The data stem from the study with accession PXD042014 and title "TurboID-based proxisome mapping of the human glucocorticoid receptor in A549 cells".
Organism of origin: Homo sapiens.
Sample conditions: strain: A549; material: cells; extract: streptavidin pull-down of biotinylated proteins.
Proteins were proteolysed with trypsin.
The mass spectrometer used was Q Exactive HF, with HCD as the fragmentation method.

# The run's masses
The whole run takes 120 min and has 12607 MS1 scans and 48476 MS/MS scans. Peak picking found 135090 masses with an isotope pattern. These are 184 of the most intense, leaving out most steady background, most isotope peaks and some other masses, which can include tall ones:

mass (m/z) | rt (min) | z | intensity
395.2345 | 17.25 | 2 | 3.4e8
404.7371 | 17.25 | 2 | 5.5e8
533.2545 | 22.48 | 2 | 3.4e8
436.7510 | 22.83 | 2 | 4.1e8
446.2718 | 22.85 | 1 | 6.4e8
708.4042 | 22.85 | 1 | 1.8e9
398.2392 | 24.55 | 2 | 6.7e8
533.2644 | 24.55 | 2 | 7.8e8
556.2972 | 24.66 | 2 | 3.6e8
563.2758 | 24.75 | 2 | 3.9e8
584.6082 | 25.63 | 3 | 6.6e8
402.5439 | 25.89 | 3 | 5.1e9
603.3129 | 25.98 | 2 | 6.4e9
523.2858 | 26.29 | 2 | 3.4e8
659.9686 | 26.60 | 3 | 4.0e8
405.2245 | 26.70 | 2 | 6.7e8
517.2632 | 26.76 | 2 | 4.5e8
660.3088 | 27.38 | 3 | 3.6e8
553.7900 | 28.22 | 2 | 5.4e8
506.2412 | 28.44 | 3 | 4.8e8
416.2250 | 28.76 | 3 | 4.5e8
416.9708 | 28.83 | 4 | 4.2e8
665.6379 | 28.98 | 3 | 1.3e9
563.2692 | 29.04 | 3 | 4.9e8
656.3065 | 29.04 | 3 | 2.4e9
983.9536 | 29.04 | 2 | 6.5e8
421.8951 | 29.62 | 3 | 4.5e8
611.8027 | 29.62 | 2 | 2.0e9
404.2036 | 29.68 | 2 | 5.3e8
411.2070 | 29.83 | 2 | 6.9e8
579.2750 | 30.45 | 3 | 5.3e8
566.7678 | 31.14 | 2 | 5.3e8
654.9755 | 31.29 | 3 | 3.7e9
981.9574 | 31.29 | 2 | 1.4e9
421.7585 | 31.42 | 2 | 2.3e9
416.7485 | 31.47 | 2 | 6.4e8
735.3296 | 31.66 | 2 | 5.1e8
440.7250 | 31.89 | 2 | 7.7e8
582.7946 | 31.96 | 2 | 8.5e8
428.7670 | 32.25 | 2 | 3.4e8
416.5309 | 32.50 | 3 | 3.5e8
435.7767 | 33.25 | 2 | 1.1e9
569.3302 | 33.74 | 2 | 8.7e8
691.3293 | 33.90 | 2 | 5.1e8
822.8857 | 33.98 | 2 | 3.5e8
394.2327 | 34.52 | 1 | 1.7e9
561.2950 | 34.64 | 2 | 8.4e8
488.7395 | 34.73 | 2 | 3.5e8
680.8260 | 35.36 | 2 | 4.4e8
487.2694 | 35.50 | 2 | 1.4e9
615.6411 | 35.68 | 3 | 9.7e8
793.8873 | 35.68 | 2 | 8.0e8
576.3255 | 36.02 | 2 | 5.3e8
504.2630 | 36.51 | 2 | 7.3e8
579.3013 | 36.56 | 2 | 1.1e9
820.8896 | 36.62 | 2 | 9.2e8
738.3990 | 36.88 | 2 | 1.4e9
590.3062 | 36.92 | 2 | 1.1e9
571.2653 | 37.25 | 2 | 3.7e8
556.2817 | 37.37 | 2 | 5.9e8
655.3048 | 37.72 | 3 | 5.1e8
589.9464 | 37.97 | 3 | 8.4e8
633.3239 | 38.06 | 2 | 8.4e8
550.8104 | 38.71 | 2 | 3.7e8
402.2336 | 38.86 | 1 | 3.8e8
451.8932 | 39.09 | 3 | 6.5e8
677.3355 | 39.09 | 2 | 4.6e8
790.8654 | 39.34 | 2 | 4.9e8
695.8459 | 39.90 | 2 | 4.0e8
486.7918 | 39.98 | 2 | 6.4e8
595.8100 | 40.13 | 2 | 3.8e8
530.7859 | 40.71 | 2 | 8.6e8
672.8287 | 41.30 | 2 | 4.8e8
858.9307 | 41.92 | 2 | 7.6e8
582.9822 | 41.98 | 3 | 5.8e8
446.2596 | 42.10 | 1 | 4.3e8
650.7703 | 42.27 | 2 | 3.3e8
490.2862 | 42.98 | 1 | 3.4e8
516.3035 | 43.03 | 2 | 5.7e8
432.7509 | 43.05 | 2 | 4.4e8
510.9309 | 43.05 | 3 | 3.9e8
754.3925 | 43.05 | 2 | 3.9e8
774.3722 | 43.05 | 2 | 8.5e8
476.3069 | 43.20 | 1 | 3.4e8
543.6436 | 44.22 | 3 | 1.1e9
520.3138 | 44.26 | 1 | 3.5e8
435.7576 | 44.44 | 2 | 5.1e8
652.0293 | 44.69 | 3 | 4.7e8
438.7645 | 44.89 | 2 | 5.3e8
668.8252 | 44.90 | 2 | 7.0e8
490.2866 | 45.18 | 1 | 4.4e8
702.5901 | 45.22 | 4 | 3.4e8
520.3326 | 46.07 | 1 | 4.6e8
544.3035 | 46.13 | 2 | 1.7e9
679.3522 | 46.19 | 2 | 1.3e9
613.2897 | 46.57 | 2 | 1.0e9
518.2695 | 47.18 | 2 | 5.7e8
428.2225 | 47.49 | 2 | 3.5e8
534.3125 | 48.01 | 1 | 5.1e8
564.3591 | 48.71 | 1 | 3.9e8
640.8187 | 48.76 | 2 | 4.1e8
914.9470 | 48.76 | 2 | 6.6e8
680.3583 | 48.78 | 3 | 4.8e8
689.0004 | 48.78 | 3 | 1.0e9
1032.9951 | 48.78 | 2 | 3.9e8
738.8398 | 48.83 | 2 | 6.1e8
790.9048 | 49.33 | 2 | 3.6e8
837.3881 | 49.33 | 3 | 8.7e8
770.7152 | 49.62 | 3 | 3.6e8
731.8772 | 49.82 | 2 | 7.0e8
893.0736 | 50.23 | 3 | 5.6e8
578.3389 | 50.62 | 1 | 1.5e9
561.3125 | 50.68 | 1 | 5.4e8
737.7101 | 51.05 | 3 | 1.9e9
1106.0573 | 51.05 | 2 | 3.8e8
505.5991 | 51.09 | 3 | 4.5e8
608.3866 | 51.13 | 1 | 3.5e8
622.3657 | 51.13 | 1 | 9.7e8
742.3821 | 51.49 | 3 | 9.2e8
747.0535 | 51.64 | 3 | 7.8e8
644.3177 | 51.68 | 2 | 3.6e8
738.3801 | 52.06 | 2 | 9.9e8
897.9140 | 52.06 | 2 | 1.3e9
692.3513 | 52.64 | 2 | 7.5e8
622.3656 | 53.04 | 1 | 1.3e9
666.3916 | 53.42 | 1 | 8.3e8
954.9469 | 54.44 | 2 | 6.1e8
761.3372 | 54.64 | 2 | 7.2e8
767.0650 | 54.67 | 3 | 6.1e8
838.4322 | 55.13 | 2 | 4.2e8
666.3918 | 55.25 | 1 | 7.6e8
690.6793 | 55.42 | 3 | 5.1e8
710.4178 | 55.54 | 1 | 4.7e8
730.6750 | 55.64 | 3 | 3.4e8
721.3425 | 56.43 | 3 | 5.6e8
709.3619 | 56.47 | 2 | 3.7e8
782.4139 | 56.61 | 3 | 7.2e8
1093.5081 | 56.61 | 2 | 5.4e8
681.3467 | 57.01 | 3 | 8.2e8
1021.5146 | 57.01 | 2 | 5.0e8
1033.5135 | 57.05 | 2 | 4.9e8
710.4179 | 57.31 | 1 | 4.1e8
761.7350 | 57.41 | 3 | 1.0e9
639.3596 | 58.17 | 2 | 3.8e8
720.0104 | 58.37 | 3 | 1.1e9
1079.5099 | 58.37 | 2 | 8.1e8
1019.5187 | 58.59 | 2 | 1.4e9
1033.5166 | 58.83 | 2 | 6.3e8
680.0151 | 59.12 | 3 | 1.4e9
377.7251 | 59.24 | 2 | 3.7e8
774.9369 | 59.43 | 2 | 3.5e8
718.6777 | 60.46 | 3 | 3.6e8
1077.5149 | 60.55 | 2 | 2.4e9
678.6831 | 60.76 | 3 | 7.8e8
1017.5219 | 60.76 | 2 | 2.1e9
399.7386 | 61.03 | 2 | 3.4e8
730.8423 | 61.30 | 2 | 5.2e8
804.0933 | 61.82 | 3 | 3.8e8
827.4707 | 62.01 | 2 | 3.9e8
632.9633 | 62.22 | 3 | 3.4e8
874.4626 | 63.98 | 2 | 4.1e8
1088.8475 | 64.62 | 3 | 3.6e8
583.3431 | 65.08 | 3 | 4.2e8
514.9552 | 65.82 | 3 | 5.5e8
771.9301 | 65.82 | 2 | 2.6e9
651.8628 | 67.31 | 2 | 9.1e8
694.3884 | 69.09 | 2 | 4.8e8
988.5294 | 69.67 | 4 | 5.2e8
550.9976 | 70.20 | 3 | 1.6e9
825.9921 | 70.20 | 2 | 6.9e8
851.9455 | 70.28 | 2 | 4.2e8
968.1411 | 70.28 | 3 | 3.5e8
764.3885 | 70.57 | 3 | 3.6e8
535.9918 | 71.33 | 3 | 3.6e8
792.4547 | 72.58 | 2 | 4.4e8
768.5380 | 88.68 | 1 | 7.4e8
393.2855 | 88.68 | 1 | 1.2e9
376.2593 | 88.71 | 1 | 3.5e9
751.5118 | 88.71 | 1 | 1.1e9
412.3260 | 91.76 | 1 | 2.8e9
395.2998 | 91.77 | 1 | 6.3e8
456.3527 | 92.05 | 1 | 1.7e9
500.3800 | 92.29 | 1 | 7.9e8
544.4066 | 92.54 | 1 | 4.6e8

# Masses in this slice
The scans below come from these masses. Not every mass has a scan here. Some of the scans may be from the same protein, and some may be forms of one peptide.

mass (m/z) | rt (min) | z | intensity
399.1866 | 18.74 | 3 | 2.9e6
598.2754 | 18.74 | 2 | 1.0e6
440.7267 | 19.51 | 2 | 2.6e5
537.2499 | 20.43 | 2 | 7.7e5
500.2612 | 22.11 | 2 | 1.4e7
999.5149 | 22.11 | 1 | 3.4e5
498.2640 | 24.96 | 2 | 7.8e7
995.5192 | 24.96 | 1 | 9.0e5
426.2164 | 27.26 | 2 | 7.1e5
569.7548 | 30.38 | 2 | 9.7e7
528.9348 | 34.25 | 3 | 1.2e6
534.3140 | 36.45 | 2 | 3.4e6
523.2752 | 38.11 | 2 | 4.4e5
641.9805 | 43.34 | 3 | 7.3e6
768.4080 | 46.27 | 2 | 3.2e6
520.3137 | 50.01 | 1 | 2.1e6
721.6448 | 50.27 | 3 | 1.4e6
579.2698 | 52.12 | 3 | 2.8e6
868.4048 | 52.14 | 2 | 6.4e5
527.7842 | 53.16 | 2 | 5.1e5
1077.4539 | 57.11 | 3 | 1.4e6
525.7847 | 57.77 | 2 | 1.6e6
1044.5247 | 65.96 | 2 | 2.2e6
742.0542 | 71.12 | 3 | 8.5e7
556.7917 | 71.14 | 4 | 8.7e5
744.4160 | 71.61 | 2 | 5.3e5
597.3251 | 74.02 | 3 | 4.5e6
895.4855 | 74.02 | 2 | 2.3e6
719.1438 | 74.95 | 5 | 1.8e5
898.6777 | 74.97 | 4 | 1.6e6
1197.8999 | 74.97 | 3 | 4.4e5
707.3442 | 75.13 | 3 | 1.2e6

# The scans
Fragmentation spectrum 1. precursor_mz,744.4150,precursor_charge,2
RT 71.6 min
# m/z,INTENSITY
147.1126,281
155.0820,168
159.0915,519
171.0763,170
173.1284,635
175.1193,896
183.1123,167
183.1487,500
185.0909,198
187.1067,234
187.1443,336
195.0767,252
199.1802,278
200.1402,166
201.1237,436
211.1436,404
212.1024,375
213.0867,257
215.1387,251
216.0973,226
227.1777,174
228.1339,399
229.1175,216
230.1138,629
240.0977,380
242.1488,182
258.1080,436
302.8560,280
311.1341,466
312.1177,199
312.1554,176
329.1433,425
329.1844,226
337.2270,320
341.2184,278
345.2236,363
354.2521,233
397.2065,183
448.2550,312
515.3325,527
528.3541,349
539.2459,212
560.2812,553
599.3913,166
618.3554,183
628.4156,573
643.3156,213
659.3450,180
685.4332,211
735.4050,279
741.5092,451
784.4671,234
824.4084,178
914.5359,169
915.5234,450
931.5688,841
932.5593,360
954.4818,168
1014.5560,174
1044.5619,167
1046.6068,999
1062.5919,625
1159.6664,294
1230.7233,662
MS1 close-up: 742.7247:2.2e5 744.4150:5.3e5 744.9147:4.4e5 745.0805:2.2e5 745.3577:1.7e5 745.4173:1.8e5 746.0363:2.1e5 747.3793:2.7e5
Peaks accounted for: y1 +R (175.12) | y3 +AV (345.22) | y5 +GL (515.33) | y6 +L (628.42) | y7 +L (741.51) | y8 +W[+3.9949] (931.57) | y9 +D (1046.61) | y10 +I (1159.67) | y11 +A (1230.72) | b2 +QE (258.11) | b3 +A (329.14) | y8-NH3 (914.54) | b2-H2O (240.10) | b3-H2O (311.13) | b3-NH3 (312.12) | b5-H2O (539.25) | a2 (230.11) | prec-H2O++ (735.41) | int(LL-CO) (199.18) | int(ID-CO) (201.12) | int(LL) (227.18) | int(ID) (229.12) | int(GLA) (242.15) | int(GLAV) (341.22) | immonium W (159.09)
Putative peptide: QEAIDW[+3.9949]LLGLAVR (very likely, 90%)

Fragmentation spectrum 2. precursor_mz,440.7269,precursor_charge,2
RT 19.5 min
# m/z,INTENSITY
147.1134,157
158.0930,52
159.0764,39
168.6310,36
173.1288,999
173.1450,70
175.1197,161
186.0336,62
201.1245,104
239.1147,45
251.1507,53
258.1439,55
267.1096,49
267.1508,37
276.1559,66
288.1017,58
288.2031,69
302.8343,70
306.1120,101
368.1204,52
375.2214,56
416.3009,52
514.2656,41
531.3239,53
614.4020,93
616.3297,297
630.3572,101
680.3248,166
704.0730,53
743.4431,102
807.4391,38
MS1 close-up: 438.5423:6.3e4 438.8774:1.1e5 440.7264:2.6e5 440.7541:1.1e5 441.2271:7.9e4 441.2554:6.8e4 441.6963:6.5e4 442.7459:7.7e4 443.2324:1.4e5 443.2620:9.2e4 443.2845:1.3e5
Peaks accounted for: y1 +K (147.11) | y2 +E (276.16) | y3 +V (375.22) | y6 +GTM[+15.9949] (680.32) | b2 +SI (201.12) | b3 +G (258.14) | y6-CH4SO (616.33) | a2 (173.13) | int(GT) (159.08) | int(GTM[+15.9949]-H2O) (288.10) | int(GTM[+15.9949]) (306.11)
Putative peptide: SIGTM[+15.9949]VEK (near certain, 98%)

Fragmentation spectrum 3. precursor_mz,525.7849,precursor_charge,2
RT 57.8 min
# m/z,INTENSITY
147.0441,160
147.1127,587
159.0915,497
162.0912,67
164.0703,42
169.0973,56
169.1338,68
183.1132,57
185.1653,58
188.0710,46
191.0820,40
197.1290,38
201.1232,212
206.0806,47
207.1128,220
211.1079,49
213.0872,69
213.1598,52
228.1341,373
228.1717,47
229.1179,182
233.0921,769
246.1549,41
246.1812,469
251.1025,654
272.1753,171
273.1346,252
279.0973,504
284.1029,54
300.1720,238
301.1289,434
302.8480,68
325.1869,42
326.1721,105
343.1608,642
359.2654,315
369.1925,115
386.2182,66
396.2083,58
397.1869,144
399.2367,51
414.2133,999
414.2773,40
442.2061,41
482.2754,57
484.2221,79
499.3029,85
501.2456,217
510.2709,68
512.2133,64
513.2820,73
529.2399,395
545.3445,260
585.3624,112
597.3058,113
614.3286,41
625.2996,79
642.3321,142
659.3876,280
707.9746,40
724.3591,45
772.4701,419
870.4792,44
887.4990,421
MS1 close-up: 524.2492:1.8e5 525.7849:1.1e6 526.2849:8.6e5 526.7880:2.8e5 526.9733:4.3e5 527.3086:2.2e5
Peaks accounted for: y1 +K (147.11) | y2 +V (246.18) | y3 +L (359.27) | y4 +W (545.34) | y5 +N (659.39) | y6 +L (772.47) | y7 +D (887.50) | b2 +YD (279.10) | y2-H2O (228.17) | y7-NH3 (870.48) | a2 (251.10) | int(DLN) (343.16) | int(WLV) (399.24) | int(LNW) (414.21) | int(NWLV) (513.28) | int(DLNW) (529.24) | immonium W (159.09)
Putative peptide: YDLNWLVK (near certain, 99%)

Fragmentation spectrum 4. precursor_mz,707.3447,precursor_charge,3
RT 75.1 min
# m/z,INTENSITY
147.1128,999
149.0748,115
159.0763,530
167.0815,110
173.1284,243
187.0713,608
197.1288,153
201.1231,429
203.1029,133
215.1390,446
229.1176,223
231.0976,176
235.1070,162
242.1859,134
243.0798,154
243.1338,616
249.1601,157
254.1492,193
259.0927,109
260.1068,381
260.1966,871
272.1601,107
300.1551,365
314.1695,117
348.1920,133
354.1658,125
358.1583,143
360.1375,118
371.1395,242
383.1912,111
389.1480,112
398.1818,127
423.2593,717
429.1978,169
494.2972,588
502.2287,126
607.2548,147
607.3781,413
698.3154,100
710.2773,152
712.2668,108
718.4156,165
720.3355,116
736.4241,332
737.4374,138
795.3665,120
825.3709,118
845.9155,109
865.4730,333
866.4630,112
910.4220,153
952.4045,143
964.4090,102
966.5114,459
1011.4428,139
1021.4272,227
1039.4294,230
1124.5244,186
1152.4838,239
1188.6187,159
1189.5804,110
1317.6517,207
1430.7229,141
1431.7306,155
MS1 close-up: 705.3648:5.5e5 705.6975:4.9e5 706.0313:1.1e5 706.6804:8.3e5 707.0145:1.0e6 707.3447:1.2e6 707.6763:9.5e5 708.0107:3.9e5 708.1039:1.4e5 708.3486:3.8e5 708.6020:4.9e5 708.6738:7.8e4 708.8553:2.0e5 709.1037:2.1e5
Peaks accounted for: y1 +K (147.11) | y2 +L (260.20) | y3 +Y (423.26) | y4 +A (494.30) | y5 +L (607.38) | y6 +E (736.42) | y7 +E (865.47) | y8 +T (966.51) | b2 +AD (187.07) | b3 +L (300.16) | b4 +E (429.20) | y2-H2O (242.19) | y6-H2O (718.42) | a2 (159.08) | a3 (272.16) | int(SL-CO) (173.13) | int(LT-H2O) (197.13) | int(SL) (201.12) | int(TE-CO) (203.10) | int(LT) (215.14) | int(DL) (229.12) | int(TE) (231.10) | int(AY) (235.11) | int(LE) (243.13) | int(EE) (259.09) | int(MQ) (260.11) | int(ELA) (314.17) | int(LAY) (348.19) | int(DLE) (358.16) | int(TEE) (360.14) | int(EMQ-H2O) (371.14) | int(EMQ) (389.15)
Putative peptide: ADLEMQIESLTEELAYLK, carrying an aluminium ion in place of three protons (+23.958 Da) at an undetermined site (very likely, 90%)

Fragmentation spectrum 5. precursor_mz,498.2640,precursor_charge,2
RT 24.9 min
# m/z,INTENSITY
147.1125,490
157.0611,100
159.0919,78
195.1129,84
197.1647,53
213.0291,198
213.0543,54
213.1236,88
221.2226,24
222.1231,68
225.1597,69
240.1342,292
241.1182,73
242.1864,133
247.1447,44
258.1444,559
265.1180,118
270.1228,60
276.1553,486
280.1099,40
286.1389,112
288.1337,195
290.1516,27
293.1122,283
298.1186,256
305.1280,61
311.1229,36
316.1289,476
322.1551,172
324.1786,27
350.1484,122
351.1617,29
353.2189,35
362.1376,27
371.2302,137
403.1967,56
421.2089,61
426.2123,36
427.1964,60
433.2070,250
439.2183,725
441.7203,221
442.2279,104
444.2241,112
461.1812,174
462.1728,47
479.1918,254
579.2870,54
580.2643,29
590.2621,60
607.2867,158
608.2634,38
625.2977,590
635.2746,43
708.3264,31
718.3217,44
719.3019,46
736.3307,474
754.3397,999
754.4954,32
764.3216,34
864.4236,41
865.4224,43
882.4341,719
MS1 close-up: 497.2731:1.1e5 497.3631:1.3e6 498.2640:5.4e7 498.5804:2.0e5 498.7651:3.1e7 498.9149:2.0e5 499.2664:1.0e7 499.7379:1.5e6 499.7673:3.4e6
Peaks accounted for: y1 +K (147.11) | y2 +E (276.16) | y3 +Y (439.22) | y4 +W (625.30) | y5 +E (754.34) | y6 +K (882.43) | y6++ (441.72) | b2 +IK (242.19) | b3 +E (371.23) | y2-H2O (258.14) | y3-H2O (421.21) | y4-H2O (607.29) | y5-H2O (736.33) | y6-H2O (864.42) | y6-NH3++ (433.21) | b2-NH3 (225.16) | b3-H2O (353.22) | int(YE-CO) (265.12) | int(EW-CO) (288.13) | int(YE) (293.11) | int(EW-H2O) (298.12) | int(EW) (316.13) | int(WY-CO) (322.16) | int(WY) (350.15) | int(KEW-H2O) (426.21) | int(KEW) (444.22) | int(EWY-H2O) (461.18) | int(EWY) (479.19) | immonium W (159.09) | y6-H2O isotope (865.42)
Putative peptide: IKEWYEK (near certain, 99%)

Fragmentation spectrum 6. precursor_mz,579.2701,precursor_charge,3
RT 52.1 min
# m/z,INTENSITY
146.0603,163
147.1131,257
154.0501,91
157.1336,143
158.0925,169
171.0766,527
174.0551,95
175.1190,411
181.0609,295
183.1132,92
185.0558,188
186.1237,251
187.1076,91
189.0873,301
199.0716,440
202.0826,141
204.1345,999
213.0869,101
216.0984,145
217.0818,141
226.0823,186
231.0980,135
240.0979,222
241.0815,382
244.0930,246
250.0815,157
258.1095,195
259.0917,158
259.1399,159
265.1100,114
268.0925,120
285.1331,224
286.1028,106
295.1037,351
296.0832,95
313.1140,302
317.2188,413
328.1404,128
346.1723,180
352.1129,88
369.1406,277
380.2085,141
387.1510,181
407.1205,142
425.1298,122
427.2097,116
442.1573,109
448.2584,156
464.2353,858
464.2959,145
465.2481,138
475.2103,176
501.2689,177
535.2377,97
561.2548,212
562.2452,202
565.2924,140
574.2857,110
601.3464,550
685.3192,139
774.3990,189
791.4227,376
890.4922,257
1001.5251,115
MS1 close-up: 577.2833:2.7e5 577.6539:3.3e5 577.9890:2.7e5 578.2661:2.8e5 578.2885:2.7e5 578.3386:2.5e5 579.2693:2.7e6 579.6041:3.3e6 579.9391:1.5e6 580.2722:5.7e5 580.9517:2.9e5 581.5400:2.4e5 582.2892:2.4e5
Peaks accounted for: y1 +K (147.11) | y2 +G (204.13) | y3 +L (317.22) | y5 +HF (601.35) | y6 +W[+3.9949] (791.42) | y7 +V (890.49) | b2 +ES (217.08) | y2-H2O (186.12) | y2-NH3 (187.11) | y6-NH3 (774.40) | y8-NH3 (1001.53) | y8-NH3++ (501.27) | y9-H2O++ (565.29) | b2-H2O (199.07) | b3-H2O (313.11) | b4-H2O (442.16) | a2 (189.09) | int(EEQ-H2O) (369.14) | int(EEQ) (387.15) | int(VW[+3.9949]H) (427.21) | int(W[+3.9949]HF) (475.21)
Putative peptide: ESNEEEQVW[+3.9949]HFLGK (very likely, 90%)

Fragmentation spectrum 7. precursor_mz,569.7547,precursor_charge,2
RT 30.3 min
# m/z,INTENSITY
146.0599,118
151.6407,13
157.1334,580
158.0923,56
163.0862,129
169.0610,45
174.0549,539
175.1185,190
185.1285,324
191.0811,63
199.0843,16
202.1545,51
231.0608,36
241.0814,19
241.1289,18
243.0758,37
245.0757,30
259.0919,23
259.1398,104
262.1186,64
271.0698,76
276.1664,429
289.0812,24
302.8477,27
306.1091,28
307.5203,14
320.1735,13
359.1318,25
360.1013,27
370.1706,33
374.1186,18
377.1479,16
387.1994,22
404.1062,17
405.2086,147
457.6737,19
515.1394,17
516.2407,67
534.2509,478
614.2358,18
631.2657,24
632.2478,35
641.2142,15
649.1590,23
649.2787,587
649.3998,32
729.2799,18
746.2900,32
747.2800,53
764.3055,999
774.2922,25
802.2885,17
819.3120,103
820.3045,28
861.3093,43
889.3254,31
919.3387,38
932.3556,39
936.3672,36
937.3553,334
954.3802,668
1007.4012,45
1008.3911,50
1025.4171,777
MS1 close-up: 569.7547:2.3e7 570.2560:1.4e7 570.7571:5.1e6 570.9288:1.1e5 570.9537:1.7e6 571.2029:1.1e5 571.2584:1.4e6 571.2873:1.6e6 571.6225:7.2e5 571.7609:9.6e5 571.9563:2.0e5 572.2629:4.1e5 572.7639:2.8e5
Peaks accounted for: none made
Putative peptide: not identified

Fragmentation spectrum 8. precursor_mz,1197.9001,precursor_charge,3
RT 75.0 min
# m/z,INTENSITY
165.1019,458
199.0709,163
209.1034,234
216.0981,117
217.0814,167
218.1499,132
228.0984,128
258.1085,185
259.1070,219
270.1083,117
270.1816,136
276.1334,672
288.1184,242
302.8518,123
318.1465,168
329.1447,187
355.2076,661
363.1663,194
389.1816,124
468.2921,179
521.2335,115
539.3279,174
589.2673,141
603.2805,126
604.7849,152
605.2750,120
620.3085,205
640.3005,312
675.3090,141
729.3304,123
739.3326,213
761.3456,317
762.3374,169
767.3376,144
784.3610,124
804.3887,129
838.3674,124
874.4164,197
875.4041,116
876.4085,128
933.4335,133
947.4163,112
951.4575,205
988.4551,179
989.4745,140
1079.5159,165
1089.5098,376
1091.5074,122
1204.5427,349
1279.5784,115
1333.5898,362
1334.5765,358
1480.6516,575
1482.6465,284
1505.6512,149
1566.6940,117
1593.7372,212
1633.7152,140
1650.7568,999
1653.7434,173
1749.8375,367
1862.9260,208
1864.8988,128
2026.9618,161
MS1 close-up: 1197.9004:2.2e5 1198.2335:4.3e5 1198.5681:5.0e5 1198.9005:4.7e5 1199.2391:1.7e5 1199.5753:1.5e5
Peaks accounted for: y2 +AK (218.15) | y3 +H (355.21) | y4 +I (468.29) | y5 +A (539.33) | y6 +C[+119.0041] (761.35) | y7 +L (874.42) | y8 +N (988.46) | y9 +T (1089.51) | y10 +D (1204.54) | y11 +E (1333.59) | y12 +F (1480.65) | y13 +L (1593.74) | y14 +G (1650.76) | y15 +V (1749.84) | y16 +L (1862.93) | b2 +FQ (276.13) | b3 +S (363.17) | b5 +SA (521.23) | b6 +V (620.31) | b15 (1566.69) | y14-NH3 (1633.72) | b2-NH3 (259.11) | b6-NH3 (603.28) | int(DT-H2O) (199.07) | int(HA) (209.10) | int(QS) (216.10) | int(DT) (217.08) | int(QE) (258.11) | int(LVG) (270.18) | int(QEA) (329.14) | int(SAVM) (389.18)
Putative peptide: FQSSAVMALQEACEAYLVGLFEDTNLC[+119.0041]AIHAK (very likely, 90%)

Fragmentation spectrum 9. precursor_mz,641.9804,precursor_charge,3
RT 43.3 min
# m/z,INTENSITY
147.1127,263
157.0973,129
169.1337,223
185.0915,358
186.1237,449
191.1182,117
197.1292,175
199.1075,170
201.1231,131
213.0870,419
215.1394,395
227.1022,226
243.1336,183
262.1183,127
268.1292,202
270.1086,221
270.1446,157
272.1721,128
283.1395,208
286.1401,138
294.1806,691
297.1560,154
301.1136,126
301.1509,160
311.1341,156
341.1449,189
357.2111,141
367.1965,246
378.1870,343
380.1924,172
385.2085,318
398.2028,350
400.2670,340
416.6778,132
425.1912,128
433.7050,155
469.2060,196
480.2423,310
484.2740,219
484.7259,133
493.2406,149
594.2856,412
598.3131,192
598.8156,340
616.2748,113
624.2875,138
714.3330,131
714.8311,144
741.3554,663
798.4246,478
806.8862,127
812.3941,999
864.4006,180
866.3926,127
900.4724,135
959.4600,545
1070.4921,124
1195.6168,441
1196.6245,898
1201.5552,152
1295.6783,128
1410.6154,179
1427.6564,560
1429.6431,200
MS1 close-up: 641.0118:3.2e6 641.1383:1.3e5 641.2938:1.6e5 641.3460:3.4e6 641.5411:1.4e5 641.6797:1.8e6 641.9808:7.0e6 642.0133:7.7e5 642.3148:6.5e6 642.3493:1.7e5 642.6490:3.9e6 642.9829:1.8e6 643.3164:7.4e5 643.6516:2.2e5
Peaks accounted for: y1 +K (147.11) | y2 +F (294.18) | y4 +GE (480.24) | y5 +N (594.29) | y6 +F (741.36) | y7 +A (812.39) | y8 +F (959.46) | y10 +NQ (1201.56) | y12 +PE (1427.66) | y12++ (714.33) | y14++ +GK (806.89) | y15++ +D (864.40) | b2 +VP (197.13) | y9-NH3 (1070.49) | y12-NH3 (1410.62) | a2 (169.13) | int(PDG) (270.11) | int(NGE) (301.11) | int(DGK) (301.15) | int(PEN) (341.14) | int(PDGK) (398.20) | int(PENQ) (469.21) | int(PENQF) (616.27) | y12++ isotope (714.83)
Putative peptide: VPDGKPENQFAFNGEFK (near certain, 99%)

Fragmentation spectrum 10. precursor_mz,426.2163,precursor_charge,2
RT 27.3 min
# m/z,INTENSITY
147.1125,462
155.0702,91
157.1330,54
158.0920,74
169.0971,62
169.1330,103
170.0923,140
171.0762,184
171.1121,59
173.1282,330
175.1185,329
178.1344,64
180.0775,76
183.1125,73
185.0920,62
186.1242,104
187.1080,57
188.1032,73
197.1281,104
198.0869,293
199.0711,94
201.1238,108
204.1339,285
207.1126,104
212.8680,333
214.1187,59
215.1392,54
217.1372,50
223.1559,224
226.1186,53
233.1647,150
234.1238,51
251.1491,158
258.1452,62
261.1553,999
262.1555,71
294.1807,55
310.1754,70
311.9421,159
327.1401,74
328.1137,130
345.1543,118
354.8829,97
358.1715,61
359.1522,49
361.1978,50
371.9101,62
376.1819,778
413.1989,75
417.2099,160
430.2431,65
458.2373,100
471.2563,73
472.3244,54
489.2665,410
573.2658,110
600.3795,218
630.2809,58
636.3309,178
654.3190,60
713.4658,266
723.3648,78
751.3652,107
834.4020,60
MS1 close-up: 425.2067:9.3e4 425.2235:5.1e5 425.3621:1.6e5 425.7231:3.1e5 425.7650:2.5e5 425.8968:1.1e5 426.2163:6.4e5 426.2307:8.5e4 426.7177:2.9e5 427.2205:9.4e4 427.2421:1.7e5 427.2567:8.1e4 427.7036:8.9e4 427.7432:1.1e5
Peaks accounted for: y1 +K (147.11) | y2 +G (204.13) | y3 +G (261.16) | y4 +D (376.18) | y5 +L (489.27) | y6 +F (636.33) | y7 +S (723.36) | y2-H2O (186.12) | y2-NH3 (187.11) | y4-H2O (358.17) | y4-NH3 (359.15) | y5-H2O (471.26) | b2-H2O (198.09) | b2-NH3 (199.07) | b3-H2O (345.15) | b4-H2O (458.24) | b5-H2O (573.27) | b6-H2O (630.28) | a2 (188.10) | prec-H2O++ (417.21)
Putative peptide: QSFLDGGK (near certain, 99%)

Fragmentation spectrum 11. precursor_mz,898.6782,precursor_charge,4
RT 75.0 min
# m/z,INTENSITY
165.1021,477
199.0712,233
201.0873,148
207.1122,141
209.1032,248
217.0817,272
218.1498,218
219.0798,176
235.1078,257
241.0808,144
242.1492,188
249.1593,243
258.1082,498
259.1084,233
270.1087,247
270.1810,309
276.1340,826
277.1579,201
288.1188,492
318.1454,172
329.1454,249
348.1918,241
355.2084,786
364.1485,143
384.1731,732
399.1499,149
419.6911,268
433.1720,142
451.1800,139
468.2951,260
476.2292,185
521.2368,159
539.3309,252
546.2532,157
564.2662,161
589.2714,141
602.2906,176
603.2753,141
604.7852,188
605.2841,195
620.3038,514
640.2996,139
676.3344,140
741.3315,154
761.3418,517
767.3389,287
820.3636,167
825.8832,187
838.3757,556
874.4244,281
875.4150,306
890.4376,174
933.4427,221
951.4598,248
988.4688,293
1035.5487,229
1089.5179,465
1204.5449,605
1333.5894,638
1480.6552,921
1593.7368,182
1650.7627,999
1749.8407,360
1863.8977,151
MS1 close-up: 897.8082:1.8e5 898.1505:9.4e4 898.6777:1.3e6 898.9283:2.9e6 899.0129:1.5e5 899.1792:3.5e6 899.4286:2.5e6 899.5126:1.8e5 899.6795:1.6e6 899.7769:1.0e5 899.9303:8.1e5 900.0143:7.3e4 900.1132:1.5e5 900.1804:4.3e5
Same neutral mass as scan 8, in a different charge state and at about the same time. Recurring here: scan 8's y8, y9, y10, y11, y12, y13, y14 and y15.
Peaks accounted for: y2 +AK (218.15) | y3 +H (355.21) | y4 +I (468.30) | y5 +A (539.33) | y6 +C[+119.0041] (761.34) | y7 +L (874.42) | y8 +N (988.47) | y9 +T (1089.52) | y10 +D (1204.54) | y11 +E (1333.59) | y12 +F (1480.66) | y13 +L (1593.74) | y14 +G (1650.76) | y14++ (825.88) | y15 +V (1749.84) | y15++ (875.42) | b2 +FQ (276.13) | b5 +SSA (521.24) | b6 +V (620.30) | b2-NH3 (259.11) | b4-NH3 (433.17) | b6-H2O (602.29) | b6-NH3 (603.28) | int(DT-H2O) (199.07) | int(EA) (201.09) | int(AY-CO) (207.11) | int(HA) (209.10) | int(DT) (217.08) | int(AY) (235.11) | int(LQ) (242.15) | int(QE) (258.11) | int(LVG) (270.18) | int(QEA) (329.15) | int(AYL) (348.19) | int(EAY) (364.15)
Putative peptide: FQSSAVMALQEACEAYLVGLFEDTNLC[+119.0041]AIHAK (very likely, 90%)

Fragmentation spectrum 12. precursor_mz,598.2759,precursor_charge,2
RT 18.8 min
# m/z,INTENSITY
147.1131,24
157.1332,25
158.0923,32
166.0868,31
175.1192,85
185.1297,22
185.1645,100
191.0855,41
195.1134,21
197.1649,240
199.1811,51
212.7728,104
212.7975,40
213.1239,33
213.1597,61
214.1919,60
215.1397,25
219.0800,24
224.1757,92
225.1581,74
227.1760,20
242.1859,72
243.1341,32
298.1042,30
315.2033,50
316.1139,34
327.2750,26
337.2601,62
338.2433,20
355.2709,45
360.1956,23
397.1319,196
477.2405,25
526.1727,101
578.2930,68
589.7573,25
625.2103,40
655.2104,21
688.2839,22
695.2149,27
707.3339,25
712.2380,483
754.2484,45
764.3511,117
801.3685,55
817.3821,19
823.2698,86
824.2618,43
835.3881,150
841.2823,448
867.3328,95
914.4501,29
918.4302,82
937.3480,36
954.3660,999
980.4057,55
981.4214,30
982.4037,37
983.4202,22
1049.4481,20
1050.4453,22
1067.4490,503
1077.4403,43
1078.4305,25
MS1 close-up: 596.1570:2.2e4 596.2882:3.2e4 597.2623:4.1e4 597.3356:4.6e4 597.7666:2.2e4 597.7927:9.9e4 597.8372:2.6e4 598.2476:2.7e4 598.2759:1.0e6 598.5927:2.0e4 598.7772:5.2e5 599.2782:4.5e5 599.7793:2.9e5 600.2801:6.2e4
Peaks accounted for: y1 +R (175.12) | y2 +C[+119.0041] (397.13) | y3 +E (526.17) | y4 +E (655.21) | y5 +G (712.24) | y6 +E (841.28) | y7 +L (954.37) | y8 +L (1067.45) | b2 +KL (242.19) | b3 +L (355.27) | y1-NH3 (158.09) | y5-NH3 (695.21) | y6-H2O (823.27) | y6-NH3 (824.26) | y7-NH3 (937.35) | y8-H2O (1049.45) | b2-H2O (224.18) | b2-NH3 (225.16) | b3-H2O (337.26) | b3-NH3 (338.24) | a2 (214.19) | a3 (327.28) | prec-NH3++ (589.76) | int(LL-CO) (199.18) | int(LE-CO) (215.14) | int(LL) (227.18) | int(LE) (243.13) | int(EGE-H2O) (298.10) | int(EGE) (316.11) | y8-H2O isotope (1050.45)
Putative peptide: KLLEGEEC[+119.0041]R (very likely, 90%)

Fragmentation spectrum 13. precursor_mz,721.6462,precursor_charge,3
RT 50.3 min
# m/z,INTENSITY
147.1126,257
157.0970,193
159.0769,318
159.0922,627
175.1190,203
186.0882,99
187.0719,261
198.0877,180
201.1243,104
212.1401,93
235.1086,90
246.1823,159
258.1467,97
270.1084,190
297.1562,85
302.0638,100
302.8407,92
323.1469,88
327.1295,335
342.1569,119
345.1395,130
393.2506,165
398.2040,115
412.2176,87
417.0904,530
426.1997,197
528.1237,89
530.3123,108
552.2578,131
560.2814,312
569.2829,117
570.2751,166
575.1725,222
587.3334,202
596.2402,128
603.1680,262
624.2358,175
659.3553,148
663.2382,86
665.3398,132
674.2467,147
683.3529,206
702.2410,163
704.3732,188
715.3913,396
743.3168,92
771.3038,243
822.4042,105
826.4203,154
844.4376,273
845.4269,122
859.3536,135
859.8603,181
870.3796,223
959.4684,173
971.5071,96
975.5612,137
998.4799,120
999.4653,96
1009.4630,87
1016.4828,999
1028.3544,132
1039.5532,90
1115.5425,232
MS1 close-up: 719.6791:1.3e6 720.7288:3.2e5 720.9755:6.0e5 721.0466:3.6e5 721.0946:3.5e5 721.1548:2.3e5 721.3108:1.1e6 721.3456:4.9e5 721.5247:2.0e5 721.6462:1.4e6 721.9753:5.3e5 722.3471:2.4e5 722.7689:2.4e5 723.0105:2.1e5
Peaks accounted for: y1 +K (147.11) | y2 +V (246.18) | y3 +F (393.25) | y4 +H (530.31) | y5 +G (587.33) | y7 +GA (715.39) | y8 +E (844.44) | y9 +D (959.47) | y10 +G (1016.48) | y11 +V (1115.54) | b2 +VG (157.10) | b3 +T (258.15) | y8-H2O (826.42) | y10-H2O (998.48) | y10-NH3 (999.47) | b4-H2O (297.16) | b5-H2O (426.20) | int(GAG) (186.09) | int(GAGH) (323.15) | int(GHF) (342.16) | int(GTGE) (345.14) | immonium W (159.09)
Putative peptide: VGTGEPCCDWVGDEGAGHFVK (near certain, 99%)

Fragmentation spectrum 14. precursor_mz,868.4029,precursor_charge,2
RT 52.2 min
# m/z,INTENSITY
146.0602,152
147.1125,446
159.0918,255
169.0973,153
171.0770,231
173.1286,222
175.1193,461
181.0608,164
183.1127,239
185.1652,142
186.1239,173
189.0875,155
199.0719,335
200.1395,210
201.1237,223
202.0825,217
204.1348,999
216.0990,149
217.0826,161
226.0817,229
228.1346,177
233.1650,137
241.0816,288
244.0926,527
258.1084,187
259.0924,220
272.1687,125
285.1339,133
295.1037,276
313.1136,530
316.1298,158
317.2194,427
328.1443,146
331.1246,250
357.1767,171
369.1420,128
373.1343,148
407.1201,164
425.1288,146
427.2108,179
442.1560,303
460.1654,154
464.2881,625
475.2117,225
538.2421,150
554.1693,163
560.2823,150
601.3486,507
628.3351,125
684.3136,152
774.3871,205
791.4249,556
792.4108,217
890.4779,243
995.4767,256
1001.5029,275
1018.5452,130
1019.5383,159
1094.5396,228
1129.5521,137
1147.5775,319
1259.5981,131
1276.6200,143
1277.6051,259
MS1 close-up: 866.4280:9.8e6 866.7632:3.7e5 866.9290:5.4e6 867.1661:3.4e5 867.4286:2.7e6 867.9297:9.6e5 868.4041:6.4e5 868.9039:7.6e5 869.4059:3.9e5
The same neutral mass as scan 6, in a different charge state and at about the same time. Recurring here: that scan's b2, y1, y2, y3, y5, y6 and y7.
Peaks accounted for: y1 +K (147.11) | y2 +G (204.13) | y3 +L (317.22) | y4 +F (464.29) | y5 +H (601.35) | y6 +W[+3.9949] (791.42) | y7 +V (890.48) | y8 +Q (1018.55) | y9 +E (1147.58) | y10 +E (1276.62) | b2 +ES (217.08) | b3 +N (331.12) | b4 +E (460.17) | y2-H2O (186.12) | y6-NH3 (774.39) | y8-NH3 (1001.50) | y10-NH3 (1259.60) | b2-H2O (199.07) | b3-H2O (313.11) | b4-H2O (442.16) | a2 (189.09) | int(QV-CO) (200.14) | int(SN) (202.08) | int(NE-CO) (216.10) | int(NE-H2O) (226.08) | int(QV) (228.13) | int(EE-H2O) (241.08) | int(NE) (244.09) | int(EQ) (258.11) | int(EE) (259.09) | int(HF) (285.13) | int(EQV) (357.18) | int(NEE) (373.13) | int(VW[+3.9949]H) (427.21) | int(W[+3.9949]HF) (475.21) | immonium W (159.09)
Putative peptide: ESNEEEQVW[+3.9949]HFLGK (very likely, 90%)

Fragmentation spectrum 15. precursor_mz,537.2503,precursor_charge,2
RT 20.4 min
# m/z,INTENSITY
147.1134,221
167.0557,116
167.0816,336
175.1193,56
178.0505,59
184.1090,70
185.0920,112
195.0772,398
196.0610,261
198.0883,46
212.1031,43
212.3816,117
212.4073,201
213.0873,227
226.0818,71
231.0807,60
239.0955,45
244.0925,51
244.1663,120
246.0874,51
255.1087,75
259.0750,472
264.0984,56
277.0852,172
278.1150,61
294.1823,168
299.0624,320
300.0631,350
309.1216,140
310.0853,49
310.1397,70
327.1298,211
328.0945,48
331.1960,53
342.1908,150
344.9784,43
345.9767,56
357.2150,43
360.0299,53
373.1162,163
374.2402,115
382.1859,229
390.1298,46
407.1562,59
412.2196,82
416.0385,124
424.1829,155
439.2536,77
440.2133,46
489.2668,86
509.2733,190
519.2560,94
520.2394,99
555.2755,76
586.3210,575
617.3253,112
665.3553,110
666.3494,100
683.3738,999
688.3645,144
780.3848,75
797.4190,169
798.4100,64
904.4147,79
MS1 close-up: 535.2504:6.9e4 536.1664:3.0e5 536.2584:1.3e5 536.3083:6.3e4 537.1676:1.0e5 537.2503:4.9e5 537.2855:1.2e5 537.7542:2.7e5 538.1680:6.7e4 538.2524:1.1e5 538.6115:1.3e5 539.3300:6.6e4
Peaks accounted for: y1 +K (147.11) | y3 +NI (374.24) | y4 +D (489.27) | y5 +P (586.32) | y6 +P (683.37) | y6++ (342.19) | y7 +N (797.42) | b2 +EM[+15.9949] (277.09) | y3-NH3 (357.22) | y6-H2O (665.36) | y6-NH3 (666.35) | y7-NH3 (780.38) | b2-CH4SO (213.09) | b2-H2O (259.08) | b3-CH4SO (327.13) | b3-H2O (373.12) | b4-CH4SO (424.18) | int(PPD) (310.14) | int(PDNI) (440.21)
Putative peptide: EM[+15.9949]NPPDNIK (near certain, 99%)

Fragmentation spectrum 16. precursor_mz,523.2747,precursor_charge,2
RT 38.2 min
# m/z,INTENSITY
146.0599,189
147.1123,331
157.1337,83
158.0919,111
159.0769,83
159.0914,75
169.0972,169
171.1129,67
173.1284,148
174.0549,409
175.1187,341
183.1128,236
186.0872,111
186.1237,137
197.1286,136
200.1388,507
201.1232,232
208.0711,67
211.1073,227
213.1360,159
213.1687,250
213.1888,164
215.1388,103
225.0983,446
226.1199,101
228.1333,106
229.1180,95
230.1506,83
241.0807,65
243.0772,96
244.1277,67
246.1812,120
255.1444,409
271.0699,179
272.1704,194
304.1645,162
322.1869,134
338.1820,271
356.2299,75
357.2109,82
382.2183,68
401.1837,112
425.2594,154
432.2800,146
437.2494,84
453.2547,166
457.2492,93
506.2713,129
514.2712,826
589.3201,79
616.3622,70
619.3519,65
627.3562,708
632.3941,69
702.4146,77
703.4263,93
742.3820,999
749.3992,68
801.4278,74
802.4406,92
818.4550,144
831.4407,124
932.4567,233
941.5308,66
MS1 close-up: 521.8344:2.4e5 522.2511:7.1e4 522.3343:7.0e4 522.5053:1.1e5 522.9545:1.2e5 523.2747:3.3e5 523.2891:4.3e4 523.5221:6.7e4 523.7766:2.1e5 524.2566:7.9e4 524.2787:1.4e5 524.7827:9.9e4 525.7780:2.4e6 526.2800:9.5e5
Peaks accounted for: y1 +R (175.12) | y2 +P (272.17) | y4 +GQ (457.25) | y5 +G (514.27) | y6 +I (627.36) | y7 +D (742.38) | y8 +W[+3.9949] (932.46) | b2 +LW[+3.9949] (304.16) | y1-NH3 (158.09) | y2-NH3 (255.14) | y3-H2O (382.22) | b3-H2O (401.18) | int(IGG) (228.13) | immonium W (159.09)
Putative peptide: LW[+3.9949]DIGGQPR (toss-up, 45%); alternatively IW[+3.9949]DIGGQPR (toss-up, 45%)
Mass alone cannot separate the I and L versions.

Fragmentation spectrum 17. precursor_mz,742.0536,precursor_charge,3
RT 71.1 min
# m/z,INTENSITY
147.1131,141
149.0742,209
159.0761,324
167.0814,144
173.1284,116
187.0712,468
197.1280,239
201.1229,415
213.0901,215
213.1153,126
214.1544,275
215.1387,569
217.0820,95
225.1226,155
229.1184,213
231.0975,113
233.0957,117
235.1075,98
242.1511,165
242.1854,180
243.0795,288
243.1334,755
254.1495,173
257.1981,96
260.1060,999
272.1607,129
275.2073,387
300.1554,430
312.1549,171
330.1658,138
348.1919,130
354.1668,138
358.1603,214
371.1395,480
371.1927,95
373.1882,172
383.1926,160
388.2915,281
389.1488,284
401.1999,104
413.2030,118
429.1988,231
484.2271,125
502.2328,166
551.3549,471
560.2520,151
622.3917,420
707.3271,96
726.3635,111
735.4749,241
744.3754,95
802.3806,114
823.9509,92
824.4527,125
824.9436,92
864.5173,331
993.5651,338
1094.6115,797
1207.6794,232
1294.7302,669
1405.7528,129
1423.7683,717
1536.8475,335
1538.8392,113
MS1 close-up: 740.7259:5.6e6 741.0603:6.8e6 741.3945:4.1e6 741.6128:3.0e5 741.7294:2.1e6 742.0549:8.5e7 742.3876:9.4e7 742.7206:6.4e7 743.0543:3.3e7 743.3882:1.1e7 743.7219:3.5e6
Compared with scan 4, this peptide measures about 104.13 Da heavier. Recurring here: that scan's b2, b3, b4 and y1.
Peaks accounted for: y1 +K (147.11) | y2 +K (275.21) | y3 +L (388.29) | y4 +Y (551.35) | y5 +A (622.39) | y6 +L (735.47) | y7 +E (864.52) | y8 +E (993.57) | y9 +T (1094.61) | y11 +SL (1294.73) | y12 +E (1423.77) | y13 +I (1536.85) | b2 +AD (187.07) | b3 +L (300.16) | b4 +E (429.20) | y2-H2O (257.20) | y12-H2O (1405.75) | y14-H2O++ (823.95) | y14-NH3++ (824.45) | a2 (159.08) | a3 (272.16) | a4 (401.20) | int(SL-CO) (173.13) | int(LT-H2O) (197.13) | int(SL) (201.12) | int(QI-CO) (214.15) | int(LT) (215.14) | int(ES) (217.08) | int(LE-H2O) (225.12) | int(DL) (229.12) | int(TE) (231.10) | int(AY) (235.11) | int(QI) (242.15) | int(LK) (242.19) | int(LE) (243.13) | int(MQ) (260.11) | int(IES-H2O) (312.15) | int(IES) (330.17) | int(LAY) (348.19) | int(DLE) (358.16) | int(EMQ-H2O) (371.14) | int(QIE) (371.19) | int(MQI) (373.19) | int(EMQ) (389.15) | int(LEMQ) (502.23)
Putative peptide: ADLEMQIESLTEELAYLKK (near certain, 99%)

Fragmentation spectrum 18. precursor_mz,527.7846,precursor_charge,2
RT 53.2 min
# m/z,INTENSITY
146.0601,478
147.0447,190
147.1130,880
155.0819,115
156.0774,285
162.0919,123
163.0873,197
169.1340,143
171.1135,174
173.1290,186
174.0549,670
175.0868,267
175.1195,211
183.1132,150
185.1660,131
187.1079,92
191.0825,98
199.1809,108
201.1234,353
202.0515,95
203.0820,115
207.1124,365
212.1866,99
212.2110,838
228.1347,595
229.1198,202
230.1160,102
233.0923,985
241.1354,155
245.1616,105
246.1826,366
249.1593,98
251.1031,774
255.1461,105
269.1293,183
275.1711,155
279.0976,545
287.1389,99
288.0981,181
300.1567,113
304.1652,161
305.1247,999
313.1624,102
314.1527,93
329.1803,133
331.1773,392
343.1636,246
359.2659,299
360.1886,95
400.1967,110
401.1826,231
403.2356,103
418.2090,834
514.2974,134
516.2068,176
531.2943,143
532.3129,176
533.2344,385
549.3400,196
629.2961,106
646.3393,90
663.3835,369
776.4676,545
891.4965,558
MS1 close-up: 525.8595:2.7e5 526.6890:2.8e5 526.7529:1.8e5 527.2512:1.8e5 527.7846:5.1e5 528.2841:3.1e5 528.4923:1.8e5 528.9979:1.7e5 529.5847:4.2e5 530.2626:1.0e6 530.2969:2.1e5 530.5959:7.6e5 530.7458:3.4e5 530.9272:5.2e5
Against scan 3, this peptide measures about 4.00 Da heavier. Shared peaks include that scan's b2, y1, y2 and y3. Moved by the same mass: scan 3's y4 to 549.34, y5 to 663.38, y6 to 776.47, y7 to 891.50.
Peaks accounted for: y1 +K (147.11) | y2 +V (246.18) | y3 +L (359.27) | y4 +W[+3.9949] (549.34) | y4++ (275.17) | y5 +N (663.38) | y6 +L (776.47) | y7 +D (891.50) | b2 +YD (279.10) | y4-NH3 (532.31) | a2 (251.10) | int(DLN) (343.16) | int(W[+3.9949]LV) (403.24) | int(LNW[+3.9949]) (418.21) | int(LNW[+3.9949]L) (531.29) | int(DLNW[+3.9949]) (533.23)
Putative peptide: YDLNW[+3.9949]LVK (very likely, 90%)

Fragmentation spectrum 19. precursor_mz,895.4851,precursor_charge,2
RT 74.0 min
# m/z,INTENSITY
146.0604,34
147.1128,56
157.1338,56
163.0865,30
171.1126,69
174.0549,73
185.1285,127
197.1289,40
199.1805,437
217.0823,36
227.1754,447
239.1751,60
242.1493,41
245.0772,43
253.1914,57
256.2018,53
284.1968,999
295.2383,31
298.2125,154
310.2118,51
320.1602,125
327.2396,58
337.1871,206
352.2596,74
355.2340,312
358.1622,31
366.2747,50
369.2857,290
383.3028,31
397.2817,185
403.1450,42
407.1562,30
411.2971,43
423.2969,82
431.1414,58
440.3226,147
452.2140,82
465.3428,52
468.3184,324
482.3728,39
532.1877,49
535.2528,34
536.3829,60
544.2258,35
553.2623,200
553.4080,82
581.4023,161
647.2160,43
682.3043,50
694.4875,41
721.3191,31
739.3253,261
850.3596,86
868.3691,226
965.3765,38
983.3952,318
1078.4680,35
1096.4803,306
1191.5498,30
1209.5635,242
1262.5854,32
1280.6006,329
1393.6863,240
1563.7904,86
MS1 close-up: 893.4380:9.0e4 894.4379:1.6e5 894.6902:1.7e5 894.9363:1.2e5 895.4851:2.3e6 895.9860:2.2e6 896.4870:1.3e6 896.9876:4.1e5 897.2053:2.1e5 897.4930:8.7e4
Peaks accounted for: y1 +K (147.11) | y2 +W[+3.9949] (337.19) | y3 +D (452.21) | y4 +T (553.26) | y5 +E (682.30) | y6 +G (739.33) | y7 +E (868.37) | y8 +D (983.40) | y9 +I (1096.48) | y10 +L (1209.56) | y11 +A (1280.60) | y12 +L (1393.69) | y14 +GI (1563.79) | b2 +IL (227.18) | b3 +G (284.20) | b4 +I (397.28) | b6 +LA (581.40) | b7 +L (694.49) | y2-NH3 (320.16) | y4-H2O (535.25) | y6-H2O (721.32) | y7-H2O (850.36) | y8-H2O (965.38) | y9-H2O (1078.47) | y10-H2O (1191.55) | y11-H2O (1262.59) | a2 (199.18) | a3 (256.20) | a4 (369.29) | a6 (553.41) | int(LA-CO) (157.13) | int(LG) (171.11) | int(LA) (185.13) | int(TD) (217.08) | int(DE) (245.08) | int(ILA) (298.21) | int(GILA) (355.23) | int(IDE) (358.16) | int(GETD) (403.15) | int(TDW[+3.9949]) (407.16) | int(ILAL) (411.30) | int(DEGE) (431.14)
Putative peptide: ILGILALIDEGETDW[+3.9949]K (very likely, 90%)

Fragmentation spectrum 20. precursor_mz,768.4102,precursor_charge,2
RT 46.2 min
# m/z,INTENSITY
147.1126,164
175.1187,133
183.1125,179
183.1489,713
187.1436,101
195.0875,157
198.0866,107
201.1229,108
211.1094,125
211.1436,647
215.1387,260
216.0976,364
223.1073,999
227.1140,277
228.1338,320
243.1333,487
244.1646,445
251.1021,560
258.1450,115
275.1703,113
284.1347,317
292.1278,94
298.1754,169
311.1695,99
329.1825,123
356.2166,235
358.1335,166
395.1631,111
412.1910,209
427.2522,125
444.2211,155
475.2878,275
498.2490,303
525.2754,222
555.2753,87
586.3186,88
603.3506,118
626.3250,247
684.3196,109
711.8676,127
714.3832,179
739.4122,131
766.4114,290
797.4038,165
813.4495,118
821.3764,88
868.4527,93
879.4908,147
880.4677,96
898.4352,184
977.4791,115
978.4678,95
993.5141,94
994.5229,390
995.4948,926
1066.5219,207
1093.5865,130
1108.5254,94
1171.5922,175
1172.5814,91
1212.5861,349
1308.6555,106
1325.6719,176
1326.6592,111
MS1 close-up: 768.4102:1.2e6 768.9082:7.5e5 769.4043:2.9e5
Peaks accounted for: y1 +K (147.11) | y2 +Q (275.17) | y4 +SL (475.29) | y5 +Q (603.35) | y6 +Y (766.41) | y7 +L (879.49) | y8 +D (994.52) | y9 +V (1093.59) | y12++ +NTN (711.87) | b2 +LN (228.13) | b3 +T (329.18) | y2-NH3 (258.15) | y5-NH3 (586.32) | y8-NH3 (977.48) | b2-NH3 (211.11) | b3-H2O (311.17) | b5-NH3 (525.28)
Putative peptide: LNTNVDLYQSLQK (near certain, 99%)

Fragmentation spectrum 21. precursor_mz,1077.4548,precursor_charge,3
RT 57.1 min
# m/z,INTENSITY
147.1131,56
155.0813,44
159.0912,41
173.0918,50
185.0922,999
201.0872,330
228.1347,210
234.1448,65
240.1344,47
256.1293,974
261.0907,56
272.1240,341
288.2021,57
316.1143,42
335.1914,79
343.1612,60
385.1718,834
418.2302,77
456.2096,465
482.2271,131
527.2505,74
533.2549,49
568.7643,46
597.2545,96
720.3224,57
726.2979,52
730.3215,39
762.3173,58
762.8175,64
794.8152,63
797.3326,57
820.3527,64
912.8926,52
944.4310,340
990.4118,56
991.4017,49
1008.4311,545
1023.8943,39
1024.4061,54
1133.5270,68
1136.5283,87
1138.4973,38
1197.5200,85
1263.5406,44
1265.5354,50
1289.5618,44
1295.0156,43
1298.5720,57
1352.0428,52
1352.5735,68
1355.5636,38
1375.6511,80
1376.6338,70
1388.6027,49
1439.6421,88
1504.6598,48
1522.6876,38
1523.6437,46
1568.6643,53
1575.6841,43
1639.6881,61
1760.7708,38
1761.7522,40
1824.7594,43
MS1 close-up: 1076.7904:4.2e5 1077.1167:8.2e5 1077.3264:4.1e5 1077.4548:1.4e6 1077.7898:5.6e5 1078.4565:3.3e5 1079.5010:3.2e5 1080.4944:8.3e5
Peaks accounted for: y1 +K (147.11) | y2 +S (234.14) | y3 +T (335.19) | y4 +M[+15.9949] (482.23) | y5 +D (597.25) | y6 +E (726.30) | y7 +A (797.33) | y9 +PN (1008.43) | y10 +K (1136.53) | y10++ (568.76) | y13 +SSE (1439.64) | y13++ (720.32) | y14 +E (1568.66) | y15 +A (1639.69) | y15++ (820.35) | y17++ +GQ (912.89) | y29++ (1523.64) | b2 +[+42.0106]-AA (185.09) | b3 +A (256.13) | b4 +E (385.17) | b5 +A (456.21) | b6 +A (527.25) | y4-CH4SO (418.23) | y5-CH4SO (533.25) | y9-CH4SO (944.43) | y9-H2O (990.41) | y9-NH3 (991.40) | a3 (228.13) | int(AE-CO) (173.09) | int(AE) (201.09) | int(ME) (261.09) | int(AAE) (272.12) | int(AED) (316.11) | int(AAEA) (343.16)
Putative peptide: [+42.0106]-AAAEAANCIMEVSCGQAESSEKPNAEDM[+15.9949]TSK (near certain, 99%)

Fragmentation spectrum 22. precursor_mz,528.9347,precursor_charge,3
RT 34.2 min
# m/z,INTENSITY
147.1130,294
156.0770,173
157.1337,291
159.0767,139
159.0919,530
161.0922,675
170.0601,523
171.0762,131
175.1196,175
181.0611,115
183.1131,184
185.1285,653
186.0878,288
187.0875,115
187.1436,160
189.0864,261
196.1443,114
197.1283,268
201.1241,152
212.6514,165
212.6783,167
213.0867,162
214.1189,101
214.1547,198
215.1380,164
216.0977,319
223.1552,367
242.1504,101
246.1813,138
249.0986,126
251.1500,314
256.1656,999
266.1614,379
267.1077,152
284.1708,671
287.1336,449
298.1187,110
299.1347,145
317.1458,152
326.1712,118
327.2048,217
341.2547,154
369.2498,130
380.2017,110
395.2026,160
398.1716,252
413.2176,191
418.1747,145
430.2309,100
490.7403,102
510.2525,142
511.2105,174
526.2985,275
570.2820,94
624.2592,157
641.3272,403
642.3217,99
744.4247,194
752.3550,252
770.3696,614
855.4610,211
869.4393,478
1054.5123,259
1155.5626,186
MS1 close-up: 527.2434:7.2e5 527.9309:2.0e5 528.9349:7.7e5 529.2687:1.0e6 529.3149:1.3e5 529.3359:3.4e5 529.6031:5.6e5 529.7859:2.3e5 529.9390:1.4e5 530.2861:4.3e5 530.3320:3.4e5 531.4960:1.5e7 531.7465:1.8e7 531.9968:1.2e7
Peaks accounted for: y1 +K (147.11) | y2 +H (284.17) | y3 +E (413.22) | y4 +L (526.30) | y5 +D (641.33) | y6 +E (770.37) | y7 +V (869.44) | y9 +GQ (1054.51) | y10 +T (1155.56) | b2 +TS (189.09) | b3 +Q (317.15) | b4 +L (430.23) | y2-H2O (266.16) | y3-H2O (395.20) | y6-H2O (752.36) | y8-NH3++ (490.74) | b2-H2O (171.08) | b3-H2O (299.13) | b6-H2O (570.28) | a2 (161.09) | int(TGQ) (287.13)
Putative peptide: TSQLTGQVEDLEHK (near certain, 99%)

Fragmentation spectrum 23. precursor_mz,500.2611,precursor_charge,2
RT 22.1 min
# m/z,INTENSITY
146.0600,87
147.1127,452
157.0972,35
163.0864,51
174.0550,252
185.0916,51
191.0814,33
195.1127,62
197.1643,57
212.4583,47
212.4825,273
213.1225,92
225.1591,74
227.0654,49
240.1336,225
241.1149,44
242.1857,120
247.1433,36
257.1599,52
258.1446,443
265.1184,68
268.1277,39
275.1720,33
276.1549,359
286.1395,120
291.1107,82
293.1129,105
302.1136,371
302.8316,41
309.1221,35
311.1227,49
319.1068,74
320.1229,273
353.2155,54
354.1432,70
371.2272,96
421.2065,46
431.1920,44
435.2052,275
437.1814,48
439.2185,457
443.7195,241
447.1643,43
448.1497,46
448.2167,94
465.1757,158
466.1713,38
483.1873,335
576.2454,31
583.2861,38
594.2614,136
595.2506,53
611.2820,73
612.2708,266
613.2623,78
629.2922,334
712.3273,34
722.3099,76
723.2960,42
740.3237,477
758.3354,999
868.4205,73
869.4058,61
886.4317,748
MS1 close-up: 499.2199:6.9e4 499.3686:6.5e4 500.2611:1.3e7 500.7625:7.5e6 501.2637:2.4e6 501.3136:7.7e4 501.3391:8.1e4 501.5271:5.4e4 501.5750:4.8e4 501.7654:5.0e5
Relative to scan 5, this peptide measures about 3.99 Da heavier. Recurring here: scan 5's b2, b3, y1, y2 and y3. Moved by the same mass, divided by the ion's charge: scan 5's y4 to 629.29, y5 to 758.34, y6 to 886.43, y6++ to 443.72.
Peaks accounted for: y1 +K (147.11) | y2 +E (276.15) | y3 +Y (439.22) | y4 +W[+3.9949] (629.29) | y5 +E (758.34) | y6 +K (886.43) | y6++ (443.72) | b2 +IK (242.19) | b3 +E (371.23) | y2-H2O (258.14) | y3-H2O (421.21) | y4-H2O (611.28) | y4-NH3 (612.27) | y5-H2O (740.32) | y6-H2O (868.42) | y6-NH3 (869.41) | y6-NH3++ (435.21) | b2-NH3 (225.16) | b3-H2O (353.22) | int(YE-CO) (265.12) | int(YE) (293.11) | int(EW[+3.9949]-H2O) (302.11) | int(EW[+3.9949]) (320.12) | int(W[+3.9949]Y) (354.14) | int(KEW[+3.9949]) (448.22) | int(EW[+3.9949]Y-H2O) (465.18) | int(EW[+3.9949]Y) (483.19)
Putative peptide: IKEW[+3.9949]YEK (very likely, 90%)

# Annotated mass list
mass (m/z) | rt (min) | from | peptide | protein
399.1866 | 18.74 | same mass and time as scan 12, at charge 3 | KLLEGEEC[+119.0041]R | KRT2 (or a close relative), a contaminant
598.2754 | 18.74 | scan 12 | KLLEGEEC[+119.0041]R | KRT2 (or a close relative), a contaminant
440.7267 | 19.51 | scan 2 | SIGTM[+15.9949]VEK | MIPEP
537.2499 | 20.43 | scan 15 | EM[+15.9949]NPPDNIK | IL18
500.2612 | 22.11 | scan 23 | IKEW[+3.9949]YEK | KRT10 (or a close relative), a contaminant
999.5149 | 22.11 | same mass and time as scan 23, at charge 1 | IKEW[+3.9949]YEK | KRT10 (or a close relative), a contaminant
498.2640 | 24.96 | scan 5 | IKEWYEK | KRT10 (or a close relative), a contaminant
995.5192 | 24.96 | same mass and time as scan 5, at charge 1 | IKEWYEK | KRT10 (or a close relative), a contaminant
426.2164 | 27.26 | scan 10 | QSFLDGGK | TOR1AIP2
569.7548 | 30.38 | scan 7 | unknown | -
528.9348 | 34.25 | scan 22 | TSQLTGQVEDLEHK | CENPF
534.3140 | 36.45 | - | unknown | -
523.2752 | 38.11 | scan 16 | LW[+3.9949]DIGGQPR (I or L uncertain) | ARL8B (or a close relative)
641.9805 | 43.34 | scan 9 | VPDGKPENQFAFNGEFK | PPA2
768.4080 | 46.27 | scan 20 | LNTNVDLYQSLQK | MIPEP
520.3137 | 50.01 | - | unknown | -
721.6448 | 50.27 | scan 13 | VGTGEPCCDWVGDEGAGHFVK | PGD
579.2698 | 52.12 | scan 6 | ESNEEEQVW[+3.9949]HFLGK | PPA2
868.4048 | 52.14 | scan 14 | ESNEEEQVW[+3.9949]HFLGK | PPA2
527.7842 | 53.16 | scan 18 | YDLNW[+3.9949]LVK | TMLHE
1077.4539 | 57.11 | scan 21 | [+42.0106]-AAAEAANCIMEVSCGQAESSEKPNAEDM[+15.9949]TSK | a variant or close relative of PRMT1
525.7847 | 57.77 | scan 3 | YDLNWLVK | TMLHE
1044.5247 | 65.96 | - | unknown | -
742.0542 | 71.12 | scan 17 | ADLEMQIESLTEELAYLKK | KRT10 (or a close relative), a contaminant
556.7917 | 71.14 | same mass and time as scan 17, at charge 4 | ADLEMQIESLTEELAYLKK | KRT10 (or a close relative), a contaminant
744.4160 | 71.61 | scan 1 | QEAIDW[+3.9949]LLGLAVR | RTRAF
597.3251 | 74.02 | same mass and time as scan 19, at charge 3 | ILGILALIDEGETDW[+3.9949]K | PPA2
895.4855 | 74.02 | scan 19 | ILGILALIDEGETDW[+3.9949]K | PPA2
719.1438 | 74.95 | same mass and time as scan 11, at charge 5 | FQSSAVMALQEACEAYLVGLFEDTNLC[+119.0041]AIHAK | H3C1
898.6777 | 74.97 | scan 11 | FQSSAVMALQEACEAYLVGLFEDTNLC[+119.0041]AIHAK | H3C1
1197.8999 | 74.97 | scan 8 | FQSSAVMALQEACEAYLVGLFEDTNLC[+119.0041]AIHAK | H3C1
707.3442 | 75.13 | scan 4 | ADLEMQIESLTEELAYLK with an aluminium ion in place of three protons (+23.958 Da); the site is not settled | KRT10 (or a close relative), a contaminant

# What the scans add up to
- Scans 2 and 20: 2 peptides of Mitochondrial intermediate peptidase (MIPEP, Q99797). These scans cover residues 144-164 of its 713 residues.
- Scans 4, 5, 17 and 23: 3 peptides of Keratin, type I cytoskeletal 10 (KRT10, P13645), a common contaminant. These scans cover residues 178-184 and 267-285 of its 584 residues.
- Scans 6, 9, 14 and 19: 3 peptides of Inorganic pyrophosphatase 2, mitochondrial (PPA2, Q9H2U2). These scans cover residues 188-203, 243-259 and 321-334 of its 334 residues.